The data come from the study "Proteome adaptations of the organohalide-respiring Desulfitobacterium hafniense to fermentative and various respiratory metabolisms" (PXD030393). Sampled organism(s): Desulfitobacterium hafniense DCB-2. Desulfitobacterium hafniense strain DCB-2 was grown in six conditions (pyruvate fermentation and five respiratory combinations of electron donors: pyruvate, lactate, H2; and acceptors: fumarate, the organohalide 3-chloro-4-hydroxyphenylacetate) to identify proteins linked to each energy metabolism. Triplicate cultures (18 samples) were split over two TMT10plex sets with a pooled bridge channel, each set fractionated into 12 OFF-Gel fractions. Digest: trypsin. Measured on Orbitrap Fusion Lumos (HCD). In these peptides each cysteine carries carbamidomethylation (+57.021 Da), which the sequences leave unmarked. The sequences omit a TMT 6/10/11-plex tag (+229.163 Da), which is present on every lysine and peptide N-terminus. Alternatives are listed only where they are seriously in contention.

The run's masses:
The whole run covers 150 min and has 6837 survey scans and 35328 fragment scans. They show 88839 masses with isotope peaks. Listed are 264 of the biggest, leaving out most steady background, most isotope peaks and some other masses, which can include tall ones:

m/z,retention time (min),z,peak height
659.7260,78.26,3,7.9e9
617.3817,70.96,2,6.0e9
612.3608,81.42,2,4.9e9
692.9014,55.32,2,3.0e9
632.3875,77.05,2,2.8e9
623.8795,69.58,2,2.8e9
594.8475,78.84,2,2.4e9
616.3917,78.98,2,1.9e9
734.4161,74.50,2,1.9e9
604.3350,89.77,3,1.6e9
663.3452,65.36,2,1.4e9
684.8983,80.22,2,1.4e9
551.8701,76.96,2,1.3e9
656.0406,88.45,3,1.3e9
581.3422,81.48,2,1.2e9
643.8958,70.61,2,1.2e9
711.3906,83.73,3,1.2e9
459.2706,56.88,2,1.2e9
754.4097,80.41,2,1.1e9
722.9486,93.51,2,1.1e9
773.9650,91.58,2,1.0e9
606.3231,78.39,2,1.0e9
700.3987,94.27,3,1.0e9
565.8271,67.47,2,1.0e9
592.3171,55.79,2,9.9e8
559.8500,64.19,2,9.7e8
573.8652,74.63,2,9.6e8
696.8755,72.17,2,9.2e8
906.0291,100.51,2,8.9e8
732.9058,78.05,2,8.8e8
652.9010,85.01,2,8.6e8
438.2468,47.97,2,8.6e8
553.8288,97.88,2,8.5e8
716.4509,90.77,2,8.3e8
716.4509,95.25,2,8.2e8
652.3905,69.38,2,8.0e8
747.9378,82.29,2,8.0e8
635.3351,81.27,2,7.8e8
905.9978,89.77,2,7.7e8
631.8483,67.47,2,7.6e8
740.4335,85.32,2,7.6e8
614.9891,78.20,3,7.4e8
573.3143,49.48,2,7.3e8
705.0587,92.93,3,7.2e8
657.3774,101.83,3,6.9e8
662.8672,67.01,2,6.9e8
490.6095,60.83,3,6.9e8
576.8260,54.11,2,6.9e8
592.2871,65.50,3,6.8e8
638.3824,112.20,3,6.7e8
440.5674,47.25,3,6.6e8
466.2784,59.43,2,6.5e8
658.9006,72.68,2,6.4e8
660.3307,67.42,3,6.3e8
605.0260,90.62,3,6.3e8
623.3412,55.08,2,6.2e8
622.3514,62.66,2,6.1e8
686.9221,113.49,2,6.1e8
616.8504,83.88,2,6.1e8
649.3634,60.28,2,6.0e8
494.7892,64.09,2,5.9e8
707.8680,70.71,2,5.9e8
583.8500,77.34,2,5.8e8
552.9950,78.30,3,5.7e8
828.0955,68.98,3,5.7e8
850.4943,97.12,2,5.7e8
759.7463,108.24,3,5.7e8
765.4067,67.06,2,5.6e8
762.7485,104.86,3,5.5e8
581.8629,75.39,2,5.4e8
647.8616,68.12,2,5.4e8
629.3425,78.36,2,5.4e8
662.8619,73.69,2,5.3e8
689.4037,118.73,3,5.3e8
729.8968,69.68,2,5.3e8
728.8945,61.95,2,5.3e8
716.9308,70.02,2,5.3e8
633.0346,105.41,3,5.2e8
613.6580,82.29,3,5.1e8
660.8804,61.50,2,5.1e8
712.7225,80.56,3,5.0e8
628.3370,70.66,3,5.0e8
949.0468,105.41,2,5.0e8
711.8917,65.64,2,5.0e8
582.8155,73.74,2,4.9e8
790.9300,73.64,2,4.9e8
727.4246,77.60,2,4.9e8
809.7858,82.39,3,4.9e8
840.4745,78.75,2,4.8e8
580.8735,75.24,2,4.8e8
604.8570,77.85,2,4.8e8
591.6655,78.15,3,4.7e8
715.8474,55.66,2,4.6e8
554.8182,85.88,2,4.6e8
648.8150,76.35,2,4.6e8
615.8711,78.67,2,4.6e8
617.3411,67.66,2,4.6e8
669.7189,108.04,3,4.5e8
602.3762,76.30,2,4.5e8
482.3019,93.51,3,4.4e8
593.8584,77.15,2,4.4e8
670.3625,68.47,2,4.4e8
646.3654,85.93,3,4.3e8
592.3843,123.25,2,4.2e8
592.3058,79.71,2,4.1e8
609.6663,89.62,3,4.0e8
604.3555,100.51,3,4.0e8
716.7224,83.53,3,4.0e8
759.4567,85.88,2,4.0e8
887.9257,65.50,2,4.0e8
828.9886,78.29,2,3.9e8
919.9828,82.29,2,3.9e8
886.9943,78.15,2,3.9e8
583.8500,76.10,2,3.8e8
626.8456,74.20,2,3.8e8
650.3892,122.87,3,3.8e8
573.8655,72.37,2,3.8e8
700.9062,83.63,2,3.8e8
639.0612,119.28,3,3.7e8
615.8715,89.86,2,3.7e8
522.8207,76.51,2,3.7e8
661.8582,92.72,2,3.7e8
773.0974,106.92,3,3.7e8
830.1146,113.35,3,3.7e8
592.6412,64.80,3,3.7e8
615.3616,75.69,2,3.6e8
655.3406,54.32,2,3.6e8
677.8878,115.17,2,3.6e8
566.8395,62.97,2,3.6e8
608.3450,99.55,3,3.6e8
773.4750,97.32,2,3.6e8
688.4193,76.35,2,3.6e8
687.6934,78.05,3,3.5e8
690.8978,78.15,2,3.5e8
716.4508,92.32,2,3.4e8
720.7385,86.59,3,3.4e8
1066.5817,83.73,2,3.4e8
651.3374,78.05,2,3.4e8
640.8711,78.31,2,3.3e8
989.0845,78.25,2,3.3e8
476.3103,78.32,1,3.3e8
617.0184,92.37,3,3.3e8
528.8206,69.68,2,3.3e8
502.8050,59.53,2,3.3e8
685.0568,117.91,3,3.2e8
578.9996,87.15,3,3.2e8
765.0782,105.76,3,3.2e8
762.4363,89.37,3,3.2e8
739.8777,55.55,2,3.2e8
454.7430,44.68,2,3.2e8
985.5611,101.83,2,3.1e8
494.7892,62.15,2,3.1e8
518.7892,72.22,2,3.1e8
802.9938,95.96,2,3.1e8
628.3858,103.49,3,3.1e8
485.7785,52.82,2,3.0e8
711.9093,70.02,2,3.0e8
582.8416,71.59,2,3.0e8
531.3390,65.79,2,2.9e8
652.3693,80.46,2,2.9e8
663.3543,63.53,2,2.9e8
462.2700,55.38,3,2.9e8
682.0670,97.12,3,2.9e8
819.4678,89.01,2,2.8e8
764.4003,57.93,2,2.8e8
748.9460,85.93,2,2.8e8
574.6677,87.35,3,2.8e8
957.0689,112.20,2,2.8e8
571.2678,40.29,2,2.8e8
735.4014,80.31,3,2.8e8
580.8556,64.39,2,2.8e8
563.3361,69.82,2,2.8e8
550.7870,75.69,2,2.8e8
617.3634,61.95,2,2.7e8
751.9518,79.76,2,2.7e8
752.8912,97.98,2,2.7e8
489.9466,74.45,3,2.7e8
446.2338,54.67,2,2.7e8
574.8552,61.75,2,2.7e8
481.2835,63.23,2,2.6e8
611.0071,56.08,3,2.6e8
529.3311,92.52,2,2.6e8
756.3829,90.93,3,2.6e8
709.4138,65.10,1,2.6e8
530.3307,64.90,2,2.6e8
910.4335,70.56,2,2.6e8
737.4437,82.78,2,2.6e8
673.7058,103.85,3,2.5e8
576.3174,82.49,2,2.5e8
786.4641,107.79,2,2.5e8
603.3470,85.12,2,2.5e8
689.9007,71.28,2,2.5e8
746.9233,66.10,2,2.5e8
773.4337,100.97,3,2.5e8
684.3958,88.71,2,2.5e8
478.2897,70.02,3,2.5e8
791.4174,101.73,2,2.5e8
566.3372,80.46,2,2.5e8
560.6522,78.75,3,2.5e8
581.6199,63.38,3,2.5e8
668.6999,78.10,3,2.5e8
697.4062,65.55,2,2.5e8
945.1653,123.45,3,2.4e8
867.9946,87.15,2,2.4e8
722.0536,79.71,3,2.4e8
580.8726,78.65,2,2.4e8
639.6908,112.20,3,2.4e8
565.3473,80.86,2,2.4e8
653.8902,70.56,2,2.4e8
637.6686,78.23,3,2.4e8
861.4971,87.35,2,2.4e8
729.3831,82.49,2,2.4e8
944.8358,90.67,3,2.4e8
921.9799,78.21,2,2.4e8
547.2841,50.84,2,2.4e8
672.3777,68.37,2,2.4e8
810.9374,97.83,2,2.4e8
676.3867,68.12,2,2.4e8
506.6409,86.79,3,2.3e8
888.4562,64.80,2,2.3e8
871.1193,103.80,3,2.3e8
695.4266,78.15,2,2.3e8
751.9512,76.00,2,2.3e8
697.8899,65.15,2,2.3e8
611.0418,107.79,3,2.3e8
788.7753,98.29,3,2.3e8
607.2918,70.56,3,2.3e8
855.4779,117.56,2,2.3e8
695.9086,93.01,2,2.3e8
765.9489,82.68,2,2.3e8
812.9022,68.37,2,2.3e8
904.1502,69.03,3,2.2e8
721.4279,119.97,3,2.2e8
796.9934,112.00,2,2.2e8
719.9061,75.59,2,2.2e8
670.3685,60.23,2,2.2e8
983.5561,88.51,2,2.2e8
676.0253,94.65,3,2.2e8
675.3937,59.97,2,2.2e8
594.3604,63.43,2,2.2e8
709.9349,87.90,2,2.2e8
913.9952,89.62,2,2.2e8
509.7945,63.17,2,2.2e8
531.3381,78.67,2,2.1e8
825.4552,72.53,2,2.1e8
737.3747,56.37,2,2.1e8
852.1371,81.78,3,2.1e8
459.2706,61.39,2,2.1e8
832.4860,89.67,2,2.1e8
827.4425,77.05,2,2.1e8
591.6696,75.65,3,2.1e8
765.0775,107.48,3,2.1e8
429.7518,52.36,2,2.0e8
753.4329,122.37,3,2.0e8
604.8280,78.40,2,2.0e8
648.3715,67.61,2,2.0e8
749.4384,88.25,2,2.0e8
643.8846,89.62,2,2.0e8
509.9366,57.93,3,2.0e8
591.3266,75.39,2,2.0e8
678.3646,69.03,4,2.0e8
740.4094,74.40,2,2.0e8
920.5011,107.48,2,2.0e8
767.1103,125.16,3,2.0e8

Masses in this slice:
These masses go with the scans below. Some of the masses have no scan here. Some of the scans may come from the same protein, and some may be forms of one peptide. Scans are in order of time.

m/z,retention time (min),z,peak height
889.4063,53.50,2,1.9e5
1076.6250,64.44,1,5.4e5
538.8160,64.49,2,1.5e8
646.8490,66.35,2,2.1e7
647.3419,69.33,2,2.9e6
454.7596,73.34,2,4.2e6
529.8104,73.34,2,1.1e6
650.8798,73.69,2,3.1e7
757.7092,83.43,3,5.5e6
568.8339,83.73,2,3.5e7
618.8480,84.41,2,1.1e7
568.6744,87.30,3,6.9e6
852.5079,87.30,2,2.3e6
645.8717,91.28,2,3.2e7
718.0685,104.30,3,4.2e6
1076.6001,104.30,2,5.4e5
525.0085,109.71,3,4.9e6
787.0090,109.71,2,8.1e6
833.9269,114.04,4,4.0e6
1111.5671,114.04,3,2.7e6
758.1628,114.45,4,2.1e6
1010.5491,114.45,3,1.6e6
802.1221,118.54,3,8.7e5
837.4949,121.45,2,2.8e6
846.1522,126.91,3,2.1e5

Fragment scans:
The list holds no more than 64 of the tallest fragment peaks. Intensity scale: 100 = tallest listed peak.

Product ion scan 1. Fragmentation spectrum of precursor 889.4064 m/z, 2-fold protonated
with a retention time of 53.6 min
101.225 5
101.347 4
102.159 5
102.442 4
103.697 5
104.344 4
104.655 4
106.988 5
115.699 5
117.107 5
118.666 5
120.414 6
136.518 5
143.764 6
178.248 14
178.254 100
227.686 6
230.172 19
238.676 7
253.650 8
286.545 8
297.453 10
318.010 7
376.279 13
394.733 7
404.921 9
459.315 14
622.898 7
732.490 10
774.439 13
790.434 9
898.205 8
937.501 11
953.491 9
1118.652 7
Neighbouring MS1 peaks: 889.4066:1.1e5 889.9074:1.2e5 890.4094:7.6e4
Leading candidate: unidentified

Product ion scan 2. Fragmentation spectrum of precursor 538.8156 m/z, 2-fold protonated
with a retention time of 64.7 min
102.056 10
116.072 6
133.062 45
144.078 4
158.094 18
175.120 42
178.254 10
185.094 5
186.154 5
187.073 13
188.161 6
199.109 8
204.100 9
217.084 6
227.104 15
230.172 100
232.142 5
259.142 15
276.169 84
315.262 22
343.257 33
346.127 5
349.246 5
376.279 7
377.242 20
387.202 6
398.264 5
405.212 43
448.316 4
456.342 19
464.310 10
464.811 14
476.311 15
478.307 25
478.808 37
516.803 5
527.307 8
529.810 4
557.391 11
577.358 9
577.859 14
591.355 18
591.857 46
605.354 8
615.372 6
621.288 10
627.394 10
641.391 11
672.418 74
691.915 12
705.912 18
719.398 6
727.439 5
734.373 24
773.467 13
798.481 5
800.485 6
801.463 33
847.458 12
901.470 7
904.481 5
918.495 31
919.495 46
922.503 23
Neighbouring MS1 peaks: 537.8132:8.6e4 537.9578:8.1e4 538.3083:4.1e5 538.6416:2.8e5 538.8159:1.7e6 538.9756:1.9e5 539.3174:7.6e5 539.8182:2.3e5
Leading candidate: IITDETR
Certainty: very strong
Explained peaks: 102.056 [Imm-E], 158.094 [y1-NH3], 175.120 [y1], 230.172 [whole tag], 259.142 [y2-NH3], 276.169 [y2], 315.262 [a1], 343.257 [b1], 346.127 [internal TDE], 387.202 [y3-H2O], 405.212 [y3], 456.342 [b2], 529.810 [p-H2O^2], 557.391 [b3], 621.288 [y5], 672.418 [b4], 734.373 [y6], 773.467 [a5], 801.463 [b5]

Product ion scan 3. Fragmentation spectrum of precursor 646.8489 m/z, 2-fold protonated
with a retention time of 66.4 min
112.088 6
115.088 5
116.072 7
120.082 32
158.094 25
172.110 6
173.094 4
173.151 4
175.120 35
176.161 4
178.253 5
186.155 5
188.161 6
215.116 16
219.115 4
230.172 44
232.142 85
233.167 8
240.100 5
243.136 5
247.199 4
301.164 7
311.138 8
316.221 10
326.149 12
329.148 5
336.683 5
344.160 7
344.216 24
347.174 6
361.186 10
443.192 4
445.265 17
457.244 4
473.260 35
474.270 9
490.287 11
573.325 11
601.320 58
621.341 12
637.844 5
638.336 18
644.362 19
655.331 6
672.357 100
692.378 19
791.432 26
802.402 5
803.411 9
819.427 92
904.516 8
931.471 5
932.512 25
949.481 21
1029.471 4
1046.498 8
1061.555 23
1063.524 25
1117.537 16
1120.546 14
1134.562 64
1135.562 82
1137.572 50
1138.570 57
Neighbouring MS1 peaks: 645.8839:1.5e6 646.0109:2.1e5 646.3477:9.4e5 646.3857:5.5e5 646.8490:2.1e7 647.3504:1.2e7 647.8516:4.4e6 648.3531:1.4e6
Leading candidate: NEQAFIEGR
Certainty: very strong
Explained peaks: 112.088 [Imm-R-NH3], 120.082 [Imm-F], 158.094 [y1-NH3], 175.120 [y1], 215.116 [y2-NH3], 219.115 [internal AF], 230.172 [whole tag], 232.142 [y2], 243.136 [internal IE], 311.138 [internal EQA-H2O], 316.221 [a1], 329.148 [internal EQA], 344.160 [y3-NH3], 344.216 [b1], 347.174 [internal QAF], 361.186 [y3], 445.265 [a2], 457.244 [y4-NH3], 473.260 [b2], 474.270 [y4], 573.325 [a3], 601.320 [b3], 621.341 [y5], 637.844 [p-H2O^2], 638.336 [p-NH3^2], 644.362 [a4], 655.331 [b4-NH3], 672.357 [b4], 692.378 [y6], 791.432 [a5], 802.402 [b5-NH3], 803.411 [y7-NH3], 819.427 [b5], 904.516 [a6], 931.471 [y8-H2O], 932.512 [b6], 949.481 [y8], 1061.555 [b7]

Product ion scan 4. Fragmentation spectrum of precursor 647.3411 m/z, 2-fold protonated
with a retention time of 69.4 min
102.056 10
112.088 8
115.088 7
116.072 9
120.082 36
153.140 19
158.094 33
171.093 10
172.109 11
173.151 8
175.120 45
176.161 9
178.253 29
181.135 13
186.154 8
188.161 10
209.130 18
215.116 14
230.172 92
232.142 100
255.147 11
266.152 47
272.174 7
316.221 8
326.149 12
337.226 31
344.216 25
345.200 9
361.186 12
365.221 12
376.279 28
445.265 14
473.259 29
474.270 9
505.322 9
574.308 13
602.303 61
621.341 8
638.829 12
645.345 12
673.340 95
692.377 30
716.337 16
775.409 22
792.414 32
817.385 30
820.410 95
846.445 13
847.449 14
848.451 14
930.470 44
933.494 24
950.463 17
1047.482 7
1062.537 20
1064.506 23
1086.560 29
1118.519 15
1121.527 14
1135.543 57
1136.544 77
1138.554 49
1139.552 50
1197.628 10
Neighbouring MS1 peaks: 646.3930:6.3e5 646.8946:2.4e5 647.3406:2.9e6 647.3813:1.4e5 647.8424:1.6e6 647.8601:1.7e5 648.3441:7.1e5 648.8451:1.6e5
Against scan 3, the neutral mass is about 0.98 Da heavier. The peaks in common include that scan's b1, b2, y1, y2, y3, y4, y5 and y6. Shifted by that mass: scan 3's b3 to 602.303, b4 to 673.340, b5 to 820.410, b6 to 933.494, b7 to 1062.537.
Leading candidate: NEQ(+0.98)AFIEGR
Certainty: very strong
Explained peaks: 102.056 [Imm-E], 112.088 [Imm-R-NH3], 120.082 [Imm-F], 158.094 [y1-NH3], 175.120 [y1], 215.116 [y2-NH3], 230.172 [whole tag], 232.142 [y2], 316.221 [a1], 344.216 [b1], 361.186 [y3], 445.265 [a2], 473.259 [b2], 474.270 [y4], 574.308 [a3], 602.303 [b3], 621.341 [y5], 638.829 [p-NH3^2], 645.345 [a4], 673.340 [b4], 692.377 [y6], 792.414 [a5], 820.410 [b5], 933.494 [b6], 950.463 [y8], 1062.537 [b7]

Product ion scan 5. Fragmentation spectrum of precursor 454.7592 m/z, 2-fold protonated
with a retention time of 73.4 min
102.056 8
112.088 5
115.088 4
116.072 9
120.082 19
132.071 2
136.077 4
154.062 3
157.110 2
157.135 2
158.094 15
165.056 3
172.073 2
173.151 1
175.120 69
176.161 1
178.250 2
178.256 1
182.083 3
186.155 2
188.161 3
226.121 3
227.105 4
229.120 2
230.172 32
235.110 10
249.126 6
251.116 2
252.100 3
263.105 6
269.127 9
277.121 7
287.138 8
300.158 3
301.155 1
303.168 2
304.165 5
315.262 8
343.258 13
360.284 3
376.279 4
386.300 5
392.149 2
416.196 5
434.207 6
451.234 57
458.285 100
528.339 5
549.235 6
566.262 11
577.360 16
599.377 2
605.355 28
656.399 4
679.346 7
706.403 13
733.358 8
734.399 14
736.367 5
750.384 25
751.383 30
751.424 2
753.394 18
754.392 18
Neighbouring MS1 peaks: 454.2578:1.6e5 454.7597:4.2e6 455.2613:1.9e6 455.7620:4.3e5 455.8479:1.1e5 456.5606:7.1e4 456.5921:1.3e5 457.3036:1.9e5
Leading candidate: LGQAGAY
Certainty: weak
Explained peaks: 136.077 [Imm-Y], 182.083 [y1], 230.172 [whole tag], 235.110 [y2-H2O], 315.262 [a1], 343.258 [b1], 528.339 [b3], 549.235 [y6-NH3], 566.262 [y6], 599.377 [b4], 656.399 [b5]

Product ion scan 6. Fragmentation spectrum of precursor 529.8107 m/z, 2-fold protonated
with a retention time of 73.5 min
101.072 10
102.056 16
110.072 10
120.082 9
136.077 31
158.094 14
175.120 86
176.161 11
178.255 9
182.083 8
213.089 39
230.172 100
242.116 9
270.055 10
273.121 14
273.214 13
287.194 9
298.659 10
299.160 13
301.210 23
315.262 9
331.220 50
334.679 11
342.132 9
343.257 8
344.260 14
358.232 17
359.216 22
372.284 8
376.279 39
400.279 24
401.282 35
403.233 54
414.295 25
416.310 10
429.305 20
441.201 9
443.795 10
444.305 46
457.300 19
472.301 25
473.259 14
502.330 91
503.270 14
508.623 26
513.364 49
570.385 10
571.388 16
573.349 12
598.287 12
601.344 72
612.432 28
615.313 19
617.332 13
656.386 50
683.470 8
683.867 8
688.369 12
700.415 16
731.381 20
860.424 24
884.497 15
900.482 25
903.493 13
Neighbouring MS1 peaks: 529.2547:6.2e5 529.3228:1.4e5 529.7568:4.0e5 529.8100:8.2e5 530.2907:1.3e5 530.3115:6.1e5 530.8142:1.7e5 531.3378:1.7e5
Leading candidate: TIPDLDR
Certainty: strong
Explained peaks: 158.094 [y1-NH3], 175.120 [y1], 230.172 [whole tag], 273.121 [y2-NH3], 331.220 [b1], 403.233 [y3], 416.310 [a2], 441.201 [internal PDLD], 444.305 [b2], 513.364 [a3], 598.287 [y5-NH3], 615.313 [y5], 656.386 [b4], 884.497 [b6]

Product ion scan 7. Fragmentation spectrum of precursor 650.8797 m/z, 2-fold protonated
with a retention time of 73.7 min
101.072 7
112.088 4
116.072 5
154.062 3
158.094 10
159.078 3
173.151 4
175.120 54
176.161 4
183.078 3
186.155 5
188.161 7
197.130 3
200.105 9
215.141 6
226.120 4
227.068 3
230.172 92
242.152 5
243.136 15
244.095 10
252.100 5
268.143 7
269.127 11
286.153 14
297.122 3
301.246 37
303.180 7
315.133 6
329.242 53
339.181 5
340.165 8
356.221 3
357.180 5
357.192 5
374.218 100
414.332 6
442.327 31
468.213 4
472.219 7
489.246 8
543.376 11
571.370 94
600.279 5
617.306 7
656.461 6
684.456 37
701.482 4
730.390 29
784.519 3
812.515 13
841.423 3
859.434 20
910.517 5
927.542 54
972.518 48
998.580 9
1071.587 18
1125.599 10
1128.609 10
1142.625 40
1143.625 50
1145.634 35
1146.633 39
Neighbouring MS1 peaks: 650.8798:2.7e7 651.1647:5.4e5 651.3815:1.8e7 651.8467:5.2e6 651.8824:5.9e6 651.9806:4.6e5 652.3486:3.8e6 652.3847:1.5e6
Leading candidate: VIEIQDAQR
Certainty: very strong
Explained peaks: 101.072 [Imm-Q], 112.088 [Imm-R-NH3], 158.094 [y1-NH3], 175.120 [y1], 200.105 [internal AQ], 215.141 [internal IE-CO], 230.172 [whole tag], 242.152 [internal IQ], 243.136 [internal IE], 244.095 [internal QD], 286.153 [y2-NH3], 301.246 [a1], 303.180 [y2], 315.133 [internal QDA], 329.242 [b1], 356.221 [internal IEI], 357.180 [internal IQD], 357.192 [y3-NH3], 374.218 [y3], 414.332 [a2], 442.327 [b2], 472.219 [y4-NH3], 489.246 [y4], 543.376 [a3], 571.370 [b3], 600.279 [y5-NH3], 617.306 [y5], 656.461 [a4], 684.456 [b4], 730.390 [y6], 784.519 [a5], 812.515 [b5], 841.423 [y7-H2O], 859.434 [y7], 910.517 [b6-NH3], 927.542 [b6], 972.518 [y8], 998.580 [b7]

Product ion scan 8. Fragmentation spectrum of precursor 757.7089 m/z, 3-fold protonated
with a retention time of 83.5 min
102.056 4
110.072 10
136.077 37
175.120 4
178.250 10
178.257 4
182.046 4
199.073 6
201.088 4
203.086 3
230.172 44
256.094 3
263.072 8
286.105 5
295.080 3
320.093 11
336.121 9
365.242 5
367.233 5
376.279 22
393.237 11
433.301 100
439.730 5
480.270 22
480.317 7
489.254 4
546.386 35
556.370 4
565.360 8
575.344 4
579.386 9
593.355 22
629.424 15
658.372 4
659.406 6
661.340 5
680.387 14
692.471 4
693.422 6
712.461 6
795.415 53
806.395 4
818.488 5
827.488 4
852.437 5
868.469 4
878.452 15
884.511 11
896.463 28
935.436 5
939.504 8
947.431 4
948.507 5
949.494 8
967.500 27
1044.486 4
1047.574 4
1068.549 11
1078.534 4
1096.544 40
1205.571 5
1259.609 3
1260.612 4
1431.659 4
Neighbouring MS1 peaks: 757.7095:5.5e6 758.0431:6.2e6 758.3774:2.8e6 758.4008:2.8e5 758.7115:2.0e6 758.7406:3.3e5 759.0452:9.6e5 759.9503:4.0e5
Leading candidate: YSISDTAEYGDM(+15.99)M(+15.99)IGK
Certainty: very strong
Explained peaks: 102.056 [Imm-E], 136.077 [Imm-Y], 201.088 [internal AE], 230.172 [whole tag], 263.072 [internal DM(+15.99)], 295.080 [internal M(+15.99)M(+15.99)], 320.093 [internal GDM(+15.99)], 336.121 [internal YGD], 365.242 [a1], 376.279 [y1], 393.237 [b1], 433.301 [y2], 480.270 [b2], 546.386 [y3], 565.360 [a3], 575.344 [b3-H2O], 593.355 [b3], 629.424 [y4-CH4SO], 680.387 [b4], 693.422 [y4], 795.415 [b5], 868.469 [a6], 878.452 [b6-H2O], 896.463 [b6], 939.504 [a7], 948.507 [y7-CH4SO], 949.494 [b7-H2O], 967.500 [b7], 1068.549 [a8], 1078.534 [b8-H2O], 1096.544 [b8], 1259.609 [b9], 1260.612 [b9 isotope], 1431.659 [b11]

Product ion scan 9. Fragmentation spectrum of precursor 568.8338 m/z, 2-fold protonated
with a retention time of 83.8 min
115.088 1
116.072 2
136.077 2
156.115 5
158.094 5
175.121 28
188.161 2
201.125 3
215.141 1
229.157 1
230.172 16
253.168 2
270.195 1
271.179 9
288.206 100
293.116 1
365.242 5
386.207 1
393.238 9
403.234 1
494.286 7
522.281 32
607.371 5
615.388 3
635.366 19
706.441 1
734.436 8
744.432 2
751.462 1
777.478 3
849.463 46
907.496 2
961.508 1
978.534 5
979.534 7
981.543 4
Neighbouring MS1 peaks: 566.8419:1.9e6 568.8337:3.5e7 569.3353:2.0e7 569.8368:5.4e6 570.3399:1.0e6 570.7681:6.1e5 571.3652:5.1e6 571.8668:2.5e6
Leading candidate: YEIVDIR
Certainty: very strong
Explained peaks: 136.077 [Imm-Y], 158.094 [y1-NH3], 175.121 [y1], 230.172 [whole tag], 270.195 [y2-H2O], 271.179 [y2-NH3], 288.206 [y2], 365.242 [a1], 386.207 [y3-NH3], 393.238 [b1], 403.234 [y3], 494.286 [a2], 522.281 [b2], 607.371 [a3], 615.388 [y5], 635.366 [b3], 706.441 [a4], 734.436 [b4], 744.432 [y6], 849.463 [b5]

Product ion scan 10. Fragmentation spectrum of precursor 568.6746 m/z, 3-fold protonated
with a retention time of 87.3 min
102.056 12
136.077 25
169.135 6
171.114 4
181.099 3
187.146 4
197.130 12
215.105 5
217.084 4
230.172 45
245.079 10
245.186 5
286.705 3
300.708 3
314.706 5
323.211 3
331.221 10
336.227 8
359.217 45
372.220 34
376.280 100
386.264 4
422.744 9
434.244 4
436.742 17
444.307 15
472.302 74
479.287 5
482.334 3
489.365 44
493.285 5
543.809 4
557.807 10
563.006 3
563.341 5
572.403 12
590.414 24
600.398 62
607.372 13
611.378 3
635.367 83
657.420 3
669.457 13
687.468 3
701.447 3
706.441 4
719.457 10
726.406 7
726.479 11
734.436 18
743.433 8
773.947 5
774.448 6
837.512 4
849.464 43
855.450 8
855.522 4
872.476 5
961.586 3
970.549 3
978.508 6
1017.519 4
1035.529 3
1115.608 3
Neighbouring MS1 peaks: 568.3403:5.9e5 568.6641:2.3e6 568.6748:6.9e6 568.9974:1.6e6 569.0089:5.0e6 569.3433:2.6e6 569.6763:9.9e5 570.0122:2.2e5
Leading candidate: RLEDELETLK
Certainty: very strong
Explained peaks: 102.056 [Imm-E], 217.084 [internal ED-CO], 230.172 [whole tag], 245.079 [internal ED], 245.186 [y2^2], 286.705 [y3-H2O^2], 314.706 [b3^2], 372.220 [b4^2], 376.280 [y1], 436.742 [b5^2], 482.334 [b2-NH3], 489.365 [y2], 493.285 [b6^2], 557.807 [b7^2], 563.006 [p-NH3^3], 563.341 [p-NH3^3 isotope], 572.403 [y3-H2O], 590.414 [y3], 611.378 [b3-NH3], 701.447 [y4-H2O], 719.457 [y4], 726.406 [b4-NH3], 743.433 [b4], 855.450 [b5-NH3], 872.476 [b5], 961.586 [y6]

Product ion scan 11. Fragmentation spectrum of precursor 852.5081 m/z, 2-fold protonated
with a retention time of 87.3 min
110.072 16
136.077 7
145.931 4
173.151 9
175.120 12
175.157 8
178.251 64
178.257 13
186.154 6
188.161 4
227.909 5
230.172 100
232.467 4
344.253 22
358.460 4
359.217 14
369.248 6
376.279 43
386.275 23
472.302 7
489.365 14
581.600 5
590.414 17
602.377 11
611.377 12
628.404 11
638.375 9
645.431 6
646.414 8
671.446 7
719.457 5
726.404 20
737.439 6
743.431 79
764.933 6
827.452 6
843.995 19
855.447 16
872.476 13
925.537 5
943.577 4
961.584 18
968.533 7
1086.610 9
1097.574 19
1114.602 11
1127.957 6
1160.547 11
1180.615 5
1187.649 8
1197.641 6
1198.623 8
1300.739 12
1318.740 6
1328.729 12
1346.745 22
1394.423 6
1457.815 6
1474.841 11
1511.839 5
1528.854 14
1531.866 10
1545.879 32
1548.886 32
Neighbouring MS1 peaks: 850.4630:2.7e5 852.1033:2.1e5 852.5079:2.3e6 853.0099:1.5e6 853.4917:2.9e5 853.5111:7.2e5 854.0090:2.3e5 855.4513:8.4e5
Same neutral mass as scan 10, at another charge and at about the same time. Recurring here: that scan's b4, b5, y1, y2, y3, y4 and y6.
Leading candidate: RLEDELETLK
Certainty: very strong
Explained peaks: 230.172 [whole tag], 376.279 [y1], 386.275 [b1], 489.365 [y2], 590.414 [y3], 611.377 [b3-NH3], 628.404 [b3], 719.457 [y4], 726.404 [b4-NH3], 743.431 [b4], 843.995 [p-NH3^2], 855.447 [b5-NH3], 872.476 [b5], 943.577 [y6-H2O], 961.584 [y6], 968.533 [b6-NH3], 1086.610 [a7], 1097.574 [b7-NH3], 1114.602 [b7], 1187.649 [y8-H2O], 1197.641 [b8-H2O], 1198.623 [b8-NH3], 1300.739 [y9-H2O], 1318.740 [y9], 1328.729 [b9]

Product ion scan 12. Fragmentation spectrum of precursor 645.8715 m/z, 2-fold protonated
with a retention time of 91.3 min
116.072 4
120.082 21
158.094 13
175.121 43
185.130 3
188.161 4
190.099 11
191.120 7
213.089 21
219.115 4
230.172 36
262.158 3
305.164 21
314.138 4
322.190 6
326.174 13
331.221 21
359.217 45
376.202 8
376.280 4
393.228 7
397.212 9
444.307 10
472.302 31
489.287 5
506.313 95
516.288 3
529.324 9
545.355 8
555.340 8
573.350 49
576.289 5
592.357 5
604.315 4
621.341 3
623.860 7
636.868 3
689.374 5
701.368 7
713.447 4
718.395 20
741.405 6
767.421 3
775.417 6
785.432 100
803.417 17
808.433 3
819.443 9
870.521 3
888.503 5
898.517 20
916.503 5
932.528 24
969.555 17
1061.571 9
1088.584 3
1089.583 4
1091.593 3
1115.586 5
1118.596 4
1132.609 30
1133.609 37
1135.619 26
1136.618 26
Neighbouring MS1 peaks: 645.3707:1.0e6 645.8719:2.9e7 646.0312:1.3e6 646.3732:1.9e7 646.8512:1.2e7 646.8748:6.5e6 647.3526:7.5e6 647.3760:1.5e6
Leading candidate: ELTPDLAFR
Certainty: very strong
Explained peaks: 120.082 [Imm-F], 158.094 [y1-NH3], 175.121 [y1], 185.130 [internal LA], 191.120 [internal AF-CO], 213.089 [internal PD], 219.115 [internal AF], 230.172 [whole tag], 305.164 [y2-NH3], 314.138 [internal TPD], 322.190 [y2], 326.174 [internal PDL], 331.221 [a1], 359.217 [b1], 376.202 [y3-NH3], 393.228 [y3], 397.212 [internal PDLA], 444.307 [a2], 472.302 [b2], 489.287 [y4-NH3], 506.313 [y4], 545.355 [a3], 555.340 [b3-H2O], 573.350 [b3], 604.315 [y5-NH3], 621.341 [y5], 636.868 [p-H2O^2], 701.368 [y6-NH3], 718.395 [y6], 767.421 [b5-H2O], 785.432 [b5], 819.443 [y7], 870.521 [a6], 898.517 [b6], 932.528 [y8], 969.555 [b7]

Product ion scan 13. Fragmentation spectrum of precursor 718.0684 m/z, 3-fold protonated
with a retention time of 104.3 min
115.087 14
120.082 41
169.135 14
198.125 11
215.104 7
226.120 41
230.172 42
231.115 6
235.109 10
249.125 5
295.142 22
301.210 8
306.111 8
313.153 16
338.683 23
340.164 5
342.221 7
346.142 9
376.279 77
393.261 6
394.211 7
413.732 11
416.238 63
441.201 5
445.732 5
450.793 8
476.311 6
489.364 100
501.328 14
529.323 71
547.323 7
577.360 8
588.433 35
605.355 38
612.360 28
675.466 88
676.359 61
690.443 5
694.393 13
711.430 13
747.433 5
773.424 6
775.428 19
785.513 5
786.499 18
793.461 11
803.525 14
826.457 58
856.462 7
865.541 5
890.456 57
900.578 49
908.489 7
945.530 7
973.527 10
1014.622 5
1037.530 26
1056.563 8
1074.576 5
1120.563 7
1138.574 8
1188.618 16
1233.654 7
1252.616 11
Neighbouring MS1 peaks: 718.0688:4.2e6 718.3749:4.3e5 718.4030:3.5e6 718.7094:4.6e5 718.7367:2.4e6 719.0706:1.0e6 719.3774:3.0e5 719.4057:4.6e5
Leading candidate: ADIM(+15.99)VDFTNPQSVLK
Certainty: very strong
Explained peaks: 120.082 [Imm-F], 198.125 [internal PQ-CO], 215.104 [internal VD], 226.120 [internal PQ], 230.172 [whole tag], 231.115 [internal FT-H2O], 249.125 [internal FT], 295.142 [internal TNP-H2O], 301.210 [b1], 313.153 [internal TNP], 340.164 [internal NPQ], 376.279 [y1], 393.261 [y5-H2O^2], 416.238 [b2], 450.793 [y6^2], 489.364 [y2], 501.328 [a3], 529.323 [b3], 588.433 [y3], 612.360 [b4-CH4SO], 675.466 [y4], 676.359 [b4], 711.430 [b5-CH4SO], 747.433 [a5], 775.428 [b5], 785.513 [y5-H2O], 786.499 [y5-NH3], 803.525 [y5], 826.457 [b6-CH4SO], 890.456 [b6], 900.578 [y6], 973.527 [b7-CH4SO], 1014.622 [y7], 1037.530 [b7], 1074.576 [b8-CH4SO], 1120.563 [b8-H2O], 1138.574 [b8], 1188.618 [b9-CH4SO], 1252.616 [b9]

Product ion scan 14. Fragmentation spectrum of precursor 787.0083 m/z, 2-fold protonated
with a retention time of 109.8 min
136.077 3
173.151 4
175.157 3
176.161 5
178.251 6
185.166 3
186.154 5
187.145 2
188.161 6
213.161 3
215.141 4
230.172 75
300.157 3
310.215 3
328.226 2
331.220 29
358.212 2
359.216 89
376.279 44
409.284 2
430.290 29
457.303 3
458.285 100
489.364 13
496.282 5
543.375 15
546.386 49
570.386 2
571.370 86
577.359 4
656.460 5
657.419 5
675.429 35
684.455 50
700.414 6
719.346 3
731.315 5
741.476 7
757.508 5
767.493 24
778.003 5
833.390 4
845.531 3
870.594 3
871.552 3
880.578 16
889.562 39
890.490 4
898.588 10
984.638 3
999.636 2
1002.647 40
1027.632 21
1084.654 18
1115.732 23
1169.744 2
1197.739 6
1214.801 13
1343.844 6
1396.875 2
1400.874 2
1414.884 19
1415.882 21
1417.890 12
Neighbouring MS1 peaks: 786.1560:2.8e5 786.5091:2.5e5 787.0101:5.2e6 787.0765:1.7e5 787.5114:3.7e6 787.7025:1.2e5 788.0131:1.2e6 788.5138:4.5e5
Leading candidate: EVILTIEGLK
Certainty: very strong
Explained peaks: 185.166 [internal VI-CO], 187.145 [internal LT-CO], 213.161 [internal VI], 215.141 [internal LT], 230.172 [whole tag], 300.157 [internal IEG], 310.215 [internal ILT-H2O], 328.226 [internal ILT], 331.220 [a1], 359.216 [b1], 376.279 [y1], 430.290 [a2], 458.285 [b2], 489.364 [y2], 543.375 [a3], 546.386 [y3], 571.370 [b3], 656.460 [a4], 657.419 [y4-H2O], 675.429 [y4], 684.455 [b4], 767.493 [b5-H2O], 778.003 [p-H2O^2], 870.594 [a6], 871.552 [y6-H2O], 880.578 [b6-H2O], 889.562 [y6], 898.588 [b6], 984.638 [y7-H2O], 999.636 [a7], 1002.647 [y7], 1027.632 [b7], 1084.654 [b8], 1115.732 [y8], 1169.744 [a9], 1197.739 [b9], 1214.801 [y9]

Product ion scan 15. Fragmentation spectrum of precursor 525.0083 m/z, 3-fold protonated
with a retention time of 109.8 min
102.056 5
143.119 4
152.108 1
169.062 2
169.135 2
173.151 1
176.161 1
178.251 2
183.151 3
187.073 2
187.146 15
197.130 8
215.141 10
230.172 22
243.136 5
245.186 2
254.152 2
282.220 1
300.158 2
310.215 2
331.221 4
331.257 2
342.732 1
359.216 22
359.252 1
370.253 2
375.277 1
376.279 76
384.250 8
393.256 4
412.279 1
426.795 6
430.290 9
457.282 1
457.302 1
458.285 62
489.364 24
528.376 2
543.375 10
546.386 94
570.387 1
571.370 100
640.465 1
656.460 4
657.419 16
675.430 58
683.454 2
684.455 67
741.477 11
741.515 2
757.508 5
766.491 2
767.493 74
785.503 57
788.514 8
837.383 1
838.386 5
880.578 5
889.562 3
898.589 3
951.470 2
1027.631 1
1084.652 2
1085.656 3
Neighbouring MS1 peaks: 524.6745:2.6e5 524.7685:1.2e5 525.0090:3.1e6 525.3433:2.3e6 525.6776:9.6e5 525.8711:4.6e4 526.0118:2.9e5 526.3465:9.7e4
The same neutral mass as scan 14, at another charge and at about the same time. The peaks in common include that scan's b6, b7, b8, y1, y2, y3, y4 and y6.
Leading candidate: EVILTIEGLK
Certainty: very strong
Explained peaks: 102.056 [Imm-E], 169.062 [internal EG-H2O], 187.073 [internal EG], 187.146 [internal LT-CO], 197.130 [internal LT-H2O], 215.141 [internal LT], 230.172 [whole tag], 243.136 [internal IE], 245.186 [y2^2], 300.158 [internal IEG], 331.221 [a1], 359.216 [b1], 359.252 [y1-NH3], 376.279 [y1], 430.290 [a2], 458.285 [b2], 489.364 [y2], 528.376 [y3-H2O], 543.375 [a3], 546.386 [y3], 571.370 [b3], 656.460 [a4], 657.419 [y4-H2O], 675.430 [y4], 684.455 [b4], 757.508 [a5], 767.493 [b5-H2O], 785.503 [b5], 788.514 [y5], 880.578 [b6-H2O], 889.562 [y6], 898.589 [b6], 1027.631 [b7], 1084.652 [b8], 1085.656 [b8 isotope]

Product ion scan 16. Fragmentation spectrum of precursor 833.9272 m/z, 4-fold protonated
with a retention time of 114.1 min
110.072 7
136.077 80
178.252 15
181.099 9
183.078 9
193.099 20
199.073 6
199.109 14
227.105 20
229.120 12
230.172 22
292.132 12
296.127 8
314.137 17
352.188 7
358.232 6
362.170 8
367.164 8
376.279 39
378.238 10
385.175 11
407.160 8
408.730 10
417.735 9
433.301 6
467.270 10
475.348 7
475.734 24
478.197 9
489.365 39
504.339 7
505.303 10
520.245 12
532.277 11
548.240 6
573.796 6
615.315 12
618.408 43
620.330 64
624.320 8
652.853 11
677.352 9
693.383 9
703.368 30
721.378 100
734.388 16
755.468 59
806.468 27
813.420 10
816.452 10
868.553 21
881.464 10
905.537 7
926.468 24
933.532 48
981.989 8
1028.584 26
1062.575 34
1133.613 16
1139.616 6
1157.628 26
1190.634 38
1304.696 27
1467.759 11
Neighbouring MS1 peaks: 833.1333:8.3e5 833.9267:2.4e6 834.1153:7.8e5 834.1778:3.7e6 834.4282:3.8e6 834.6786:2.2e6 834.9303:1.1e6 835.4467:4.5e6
Leading candidate: AGFDTLVEAGYQPESAYFECLHELK
Certainty: very strong
Explained peaks: 110.072 [Imm-H], 136.077 [Imm-Y], 199.109 [internal PE-CO], 227.105 [internal PE], 229.120 [internal VE], 230.172 [whole tag], 292.132 [internal YQ], 296.127 [internal PES-H2O], 314.137 [internal PES], 358.232 [b2], 376.279 [y1], 378.238 [y4^2], 385.175 [internal PESA], 489.365 [y2], 505.303 [b3], 548.240 [internal PESAY], 618.408 [y3], 620.330 [b4], 652.853 [y8^2], 693.383 [a5], 703.368 [b5-H2O], 721.378 [b5], 734.388 [y9^2], 755.468 [y4], 813.420 [y11^2], 816.452 [b6-H2O], 868.553 [y5], 905.537 [a7], 926.468 [y13^2], 933.532 [b7], 981.989 [y14-NH3^2], 1028.584 [y6], 1062.575 [b8], 1133.613 [b9], 1139.616 [y7-H2O], 1157.628 [y7], 1190.634 [b10], 1304.696 [y8], 1467.759 [y9]

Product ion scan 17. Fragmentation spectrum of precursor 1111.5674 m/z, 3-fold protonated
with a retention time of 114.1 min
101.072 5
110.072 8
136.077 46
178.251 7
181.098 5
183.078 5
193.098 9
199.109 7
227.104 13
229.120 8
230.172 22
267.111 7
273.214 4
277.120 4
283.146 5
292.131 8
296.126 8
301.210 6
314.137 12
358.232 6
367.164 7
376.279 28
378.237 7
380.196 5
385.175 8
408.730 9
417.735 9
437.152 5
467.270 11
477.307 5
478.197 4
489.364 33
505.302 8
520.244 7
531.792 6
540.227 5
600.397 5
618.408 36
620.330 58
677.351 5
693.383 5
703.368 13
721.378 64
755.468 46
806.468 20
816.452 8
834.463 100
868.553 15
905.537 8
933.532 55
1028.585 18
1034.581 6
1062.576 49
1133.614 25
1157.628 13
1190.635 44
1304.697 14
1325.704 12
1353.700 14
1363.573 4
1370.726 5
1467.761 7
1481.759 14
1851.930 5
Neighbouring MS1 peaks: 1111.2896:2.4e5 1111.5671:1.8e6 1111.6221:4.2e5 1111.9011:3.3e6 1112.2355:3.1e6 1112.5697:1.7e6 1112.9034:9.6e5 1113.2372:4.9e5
Same neutral mass as scan 16, at another charge and at about the same time. Shared peaks include that scan's y3, y4, y4^2, y5, y6, y7, y8 and y9.
Leading candidate: AGFDTLVEAGYQPESAYFECLHELK
Certainty: very strong
Explained peaks: 101.072 [Imm-Q], 110.072 [Imm-H], 136.077 [Imm-Y], 199.109 [internal PE-CO], 227.104 [internal PE], 229.120 [internal VE], 230.172 [whole tag], 267.111 [internal HE], 273.214 [a1], 277.120 [internal FE], 292.131 [internal YQ], 296.126 [internal PES-H2O], 301.210 [b1], 314.137 [internal PES], 358.232 [b2], 376.279 [y1], 378.237 [y4^2], 380.196 [internal LHE], 385.175 [internal PESA], 437.152 [internal FEC], 477.307 [a3], 489.364 [y2], 505.302 [b3], 540.227 [internal ECLH], 600.397 [y3-H2O], 618.408 [y3], 620.330 [b4], 693.383 [a5], 703.368 [b5-H2O], 721.378 [b5], 755.468 [y4], 806.468 [a6], 816.452 [b6-H2O], 834.463 [b6], 868.553 [y5], 905.537 [a7], 933.532 [b7], 1028.585 [y6], 1034.581 [a8], 1062.576 [b8], 1133.614 [b9], 1157.628 [y7], 1190.635 [b10], 1304.697 [y8], 1325.704 [a11], 1353.700 [b11], 1467.761 [y9], 1481.759 [b12], 1851.930 [y13]

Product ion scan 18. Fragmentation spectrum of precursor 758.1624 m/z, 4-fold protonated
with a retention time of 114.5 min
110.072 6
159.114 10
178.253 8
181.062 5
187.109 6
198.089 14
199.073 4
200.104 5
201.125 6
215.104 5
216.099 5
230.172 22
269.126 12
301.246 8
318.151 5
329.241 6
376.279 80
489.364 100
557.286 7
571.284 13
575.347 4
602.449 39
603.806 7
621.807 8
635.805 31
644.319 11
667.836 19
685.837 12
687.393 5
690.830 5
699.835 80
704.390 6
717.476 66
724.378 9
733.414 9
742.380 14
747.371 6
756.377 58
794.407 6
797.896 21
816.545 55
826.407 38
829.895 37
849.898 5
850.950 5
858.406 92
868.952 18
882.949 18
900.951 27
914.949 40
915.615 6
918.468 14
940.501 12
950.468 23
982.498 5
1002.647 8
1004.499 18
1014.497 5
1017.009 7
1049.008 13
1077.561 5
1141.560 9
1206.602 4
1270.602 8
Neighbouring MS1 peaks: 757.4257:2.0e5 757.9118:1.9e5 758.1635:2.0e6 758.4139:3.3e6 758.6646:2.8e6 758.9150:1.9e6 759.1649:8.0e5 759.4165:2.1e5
Leading candidate: VM(+15.99)VEGQDHEQLM(+15.99)GLAQSVVDIIK
Certainty: very strong
Explained peaks: 110.072 [Imm-H], 159.114 [internal SV-CO], 187.109 [internal SV], 198.089 [internal QS-H2O], 200.104 [internal AQ], 215.104 [internal VD], 216.099 [internal QS], 230.172 [whole tag], 301.246 [a1], 318.151 [internal LM(+15.99)G], 329.241 [b1], 376.279 [y1], 489.364 [y2], 571.284 [b8^2], 575.347 [b3], 602.449 [y3], 635.805 [b9^2], 690.830 [b10-H2O^2], 699.835 [b10^2], 704.390 [b4], 717.476 [y4], 747.371 [b11-H2O^2], 756.377 [b11^2], 816.545 [y5], 829.895 [b12^2], 849.898 [b13-NH3^2], 858.406 [b13^2], 914.949 [b14^2], 915.615 [y6], 940.501 [b7-CH4SO], 950.468 [b15^2], 1002.647 [y7], 1004.499 [b7], 1014.497 [b16^2], 1049.008 [b17-H2O^2], 1077.561 [b8-CH4SO], 1141.560 [b8], 1206.602 [b9-CH4SO], 1270.602 [b9]

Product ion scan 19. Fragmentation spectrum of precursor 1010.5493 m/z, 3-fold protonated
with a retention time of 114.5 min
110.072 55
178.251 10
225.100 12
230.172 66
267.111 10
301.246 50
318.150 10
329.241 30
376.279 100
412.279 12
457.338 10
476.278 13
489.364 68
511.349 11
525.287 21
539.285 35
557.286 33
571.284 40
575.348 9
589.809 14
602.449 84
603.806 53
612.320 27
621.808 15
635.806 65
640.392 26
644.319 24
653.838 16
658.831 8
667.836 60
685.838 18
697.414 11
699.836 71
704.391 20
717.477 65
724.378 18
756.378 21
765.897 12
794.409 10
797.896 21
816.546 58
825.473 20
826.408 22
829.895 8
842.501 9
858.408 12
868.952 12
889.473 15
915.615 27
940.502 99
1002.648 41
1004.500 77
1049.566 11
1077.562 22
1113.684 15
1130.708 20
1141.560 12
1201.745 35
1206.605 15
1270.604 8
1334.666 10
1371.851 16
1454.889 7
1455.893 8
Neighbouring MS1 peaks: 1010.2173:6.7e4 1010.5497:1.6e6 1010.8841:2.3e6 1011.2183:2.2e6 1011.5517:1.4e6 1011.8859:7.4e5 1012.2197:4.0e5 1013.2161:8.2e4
The same neutral mass as scan 18, at another charge and at about the same time. The peaks in common include scan 18's b13^2, y1, y2, y3, y4, y5, y6 and y7.
Leading candidate: VM(+15.99)VEGQDHEQLM(+15.99)GLAQSVVDIIK
Certainty: very strong
Explained peaks: 110.072 [Imm-H], 230.172 [whole tag], 267.111 [internal HE], 301.246 [a1], 318.150 [internal LM(+15.99)G], 329.241 [b1], 376.279 [y1], 412.279 [b2-CH4SO], 476.278 [b2], 489.364 [y2], 511.349 [b3-CH4SO], 571.284 [b8^2], 575.348 [b3], 602.449 [y3], 635.806 [b9^2], 640.392 [b4-CH4SO], 697.414 [b5-CH4SO], 699.836 [b10^2], 704.391 [b4], 717.477 [y4], 756.378 [b11^2], 816.546 [y5], 825.473 [b6-CH4SO], 829.895 [b12^2], 858.408 [b13^2], 889.473 [b6], 915.615 [y6], 940.502 [b7-CH4SO], 1002.648 [y7], 1004.500 [b7], 1077.562 [b8-CH4SO], 1113.684 [y8-NH3], 1130.708 [y8], 1141.560 [b8], 1201.745 [y9], 1206.605 [b9-CH4SO], 1270.604 [b9], 1334.666 [b10-CH4SO], 1371.851 [y11], 1454.889 [y12-CH4SO], 1455.893 [y12-CH4SO isotope]

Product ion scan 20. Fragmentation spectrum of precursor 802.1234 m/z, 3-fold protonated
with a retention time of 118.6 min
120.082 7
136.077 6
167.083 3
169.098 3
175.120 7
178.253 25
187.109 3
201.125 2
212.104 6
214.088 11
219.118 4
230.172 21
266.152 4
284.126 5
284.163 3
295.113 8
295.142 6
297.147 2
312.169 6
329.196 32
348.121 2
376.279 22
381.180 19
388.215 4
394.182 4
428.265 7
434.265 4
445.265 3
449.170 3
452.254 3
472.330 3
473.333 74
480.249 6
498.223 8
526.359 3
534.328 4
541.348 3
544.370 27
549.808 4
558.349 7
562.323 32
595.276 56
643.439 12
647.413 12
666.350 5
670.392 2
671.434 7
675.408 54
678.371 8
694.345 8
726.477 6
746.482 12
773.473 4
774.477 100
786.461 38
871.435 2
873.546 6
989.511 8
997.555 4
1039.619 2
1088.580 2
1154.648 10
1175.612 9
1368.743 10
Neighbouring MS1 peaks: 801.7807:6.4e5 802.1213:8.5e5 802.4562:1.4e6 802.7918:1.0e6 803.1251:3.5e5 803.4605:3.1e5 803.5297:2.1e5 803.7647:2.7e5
Leading candidate: FGQIVPPADVDVFM(+15.99)VAPK
Certainty: very strong
Explained peaks: 120.082 [Imm-F], 169.098 [internal PA], 230.172 [whole tag], 266.152 [internal PPA], 284.126 [internal PAD], 295.113 [internal FM(+15.99)], 376.279 [y1], 381.180 [internal PPAD], 394.182 [internal VFM(+15.99)], 434.265 [b2], 473.333 [y2], 480.249 [internal PPADV], 498.223 [internal PADVD], 526.359 [y3-H2O], 534.328 [a3], 544.370 [y3], 562.323 [b3], 595.276 [internal PPADVD], 643.439 [y4], 647.413 [a4], 675.408 [b4], 726.477 [y5-CH4SO], 746.482 [a5], 774.477 [b5], 873.546 [y6-CH4SO], 1039.619 [b8], 1154.648 [b9], 1368.743 [b11]

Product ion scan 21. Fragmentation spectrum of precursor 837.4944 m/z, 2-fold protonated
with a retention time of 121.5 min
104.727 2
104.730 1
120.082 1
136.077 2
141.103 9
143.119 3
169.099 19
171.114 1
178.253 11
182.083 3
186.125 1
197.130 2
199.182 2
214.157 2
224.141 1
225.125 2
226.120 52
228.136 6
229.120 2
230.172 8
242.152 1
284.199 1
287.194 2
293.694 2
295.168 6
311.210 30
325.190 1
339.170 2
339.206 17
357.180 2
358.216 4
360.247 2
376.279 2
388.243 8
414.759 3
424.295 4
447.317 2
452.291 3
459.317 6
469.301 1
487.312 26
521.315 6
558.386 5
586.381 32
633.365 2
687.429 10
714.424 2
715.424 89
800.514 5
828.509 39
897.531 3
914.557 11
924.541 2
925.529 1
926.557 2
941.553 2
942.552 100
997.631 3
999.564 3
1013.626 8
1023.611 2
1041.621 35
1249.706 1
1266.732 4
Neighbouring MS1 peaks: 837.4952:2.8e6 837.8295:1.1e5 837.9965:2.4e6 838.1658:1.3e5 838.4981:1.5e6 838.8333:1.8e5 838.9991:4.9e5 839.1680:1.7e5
Leading candidate: GTVVEINVPAGILY
Certainty: very strong
Explained peaks: 136.077 [Imm-Y], 141.103 [internal PA-CO], 143.119 [internal GI-CO], 169.099 [internal PA], 171.114 [internal GI], 182.083 [y1], 197.130 [internal VP], 226.120 [internal PAG], 228.136 [internal IN], 229.120 [internal VE], 230.172 [whole tag], 242.152 [internal AGI], 284.199 [internal GIL], 287.194 [b1], 295.168 [y2], 325.190 [internal VPAG], 339.170 [internal EIN-H2O], 339.206 [internal PAGI], 357.180 [internal EIN], 360.247 [a2], 388.243 [b2], 452.291 [internal PAGIL], 459.317 [a3], 469.301 [b3-H2O], 487.312 [b3], 558.386 [a4], 586.381 [b4], 633.365 [y6], 687.429 [a5], 715.424 [b5], 800.514 [a6], 828.509 [b6], 914.557 [a7], 924.541 [b7-H2O], 925.529 [b7-NH3], 942.552 [b7], 1013.626 [a8], 1023.611 [b8-H2O], 1041.621 [b8], 1249.706 [b11-NH3], 1266.732 [b11]

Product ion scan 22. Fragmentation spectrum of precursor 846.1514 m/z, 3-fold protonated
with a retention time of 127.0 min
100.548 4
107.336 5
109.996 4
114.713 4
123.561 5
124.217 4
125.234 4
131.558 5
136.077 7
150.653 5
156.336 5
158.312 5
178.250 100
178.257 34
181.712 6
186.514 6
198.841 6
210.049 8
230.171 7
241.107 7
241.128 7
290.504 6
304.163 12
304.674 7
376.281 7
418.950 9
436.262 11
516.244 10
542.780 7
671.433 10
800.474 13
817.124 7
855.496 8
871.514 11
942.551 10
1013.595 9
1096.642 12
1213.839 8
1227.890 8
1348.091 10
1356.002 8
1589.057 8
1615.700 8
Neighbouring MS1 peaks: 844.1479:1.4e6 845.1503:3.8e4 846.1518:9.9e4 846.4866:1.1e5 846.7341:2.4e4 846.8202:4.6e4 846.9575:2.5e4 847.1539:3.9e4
Leading candidate: VATVAEAAAQADLIQILLPDER
Certainty: strong
Explained peaks: 230.171 [whole tag], 304.163 [y2], 516.244 [y4], 671.433 [b5], 800.474 [b6], 855.496 [y7], 871.514 [b7], 942.551 [b8], 1013.595 [b9], 1096.642 [y9]

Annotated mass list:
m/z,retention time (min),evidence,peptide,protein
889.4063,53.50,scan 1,unknown,-
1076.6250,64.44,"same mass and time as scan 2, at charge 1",IITDETR,ilvC
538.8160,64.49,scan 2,IITDETR,ilvC
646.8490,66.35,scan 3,NEQAFIEGR,greA
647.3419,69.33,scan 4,NEQ(+0.98)AFIEGR,greA
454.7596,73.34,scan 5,LGQAGAY (uncertain),"glmM, if the peptide is right"
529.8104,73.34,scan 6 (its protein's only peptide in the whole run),TIPDLDR,"Transcriptional regulator, Crp/Fnr family (B8FX57) (rests on one peptide)"
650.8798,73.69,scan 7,VIEIQDAQR,glmM
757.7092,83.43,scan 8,YSISDTAEYGDM(+15.99)M(+15.99)IGK,ilvC
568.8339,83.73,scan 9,YEIVDIR,greA
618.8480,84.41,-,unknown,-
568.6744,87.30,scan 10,RLEDELETLK,greA
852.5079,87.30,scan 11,RLEDELETLK,greA
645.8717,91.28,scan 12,ELTPDLAFR,glmM
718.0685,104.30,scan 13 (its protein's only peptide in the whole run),ADIM(+15.99)VDFTNPQSVLK,dapB (rests on one peptide)
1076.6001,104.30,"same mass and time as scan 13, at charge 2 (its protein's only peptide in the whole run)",ADIM(+15.99)VDFTNPQSVLK,dapB (rests on one peptide)
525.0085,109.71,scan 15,EVILTIEGLK,greA
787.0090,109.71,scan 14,EVILTIEGLK,greA
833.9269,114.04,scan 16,AGFDTLVEAGYQPESAYFECLHELK,ilvC
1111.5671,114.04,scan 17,AGFDTLVEAGYQPESAYFECLHELK,ilvC
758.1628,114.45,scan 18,VM(+15.99)VEGQDHEQLM(+15.99)GLAQSVVDIIK,glmM
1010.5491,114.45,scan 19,VM(+15.99)VEGQDHEQLM(+15.99)GLAQSVVDIIK,glmM
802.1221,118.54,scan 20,FGQIVPPADVDVFM(+15.99)VAPK,ilvC
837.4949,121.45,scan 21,GTVVEINVPAGILY,greA
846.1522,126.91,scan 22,VATVAEAAAQADLIQILLPDER,ilvC

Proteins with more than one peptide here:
- Scans 2, 8, 16, 17, 20 and 22: 5 peptides of Ketol-acid reductoisomerase (NADP(+)) (ilvC, B8FU98). These scans cover residues 64-85, 114-131, 209-233, 249-264 and 266-272 of its 333 residues.
- Scans 3, 4, 9, 10, 11, 14, 15 and 21: 5 peptides of Transcription elongation factor GreA (greA, B8FZE7). These scans cover residues 5-24, 55-63 and 136-156 of its 156 residues.
- Scans 7, 12, 18 and 19: 3 peptides of Phosphoglucosamine mutase (glmM, Q24NW7). These scans cover residues 17-25, 149-157 and 419-441 of its 445 residues. Scan 5 may belong here too.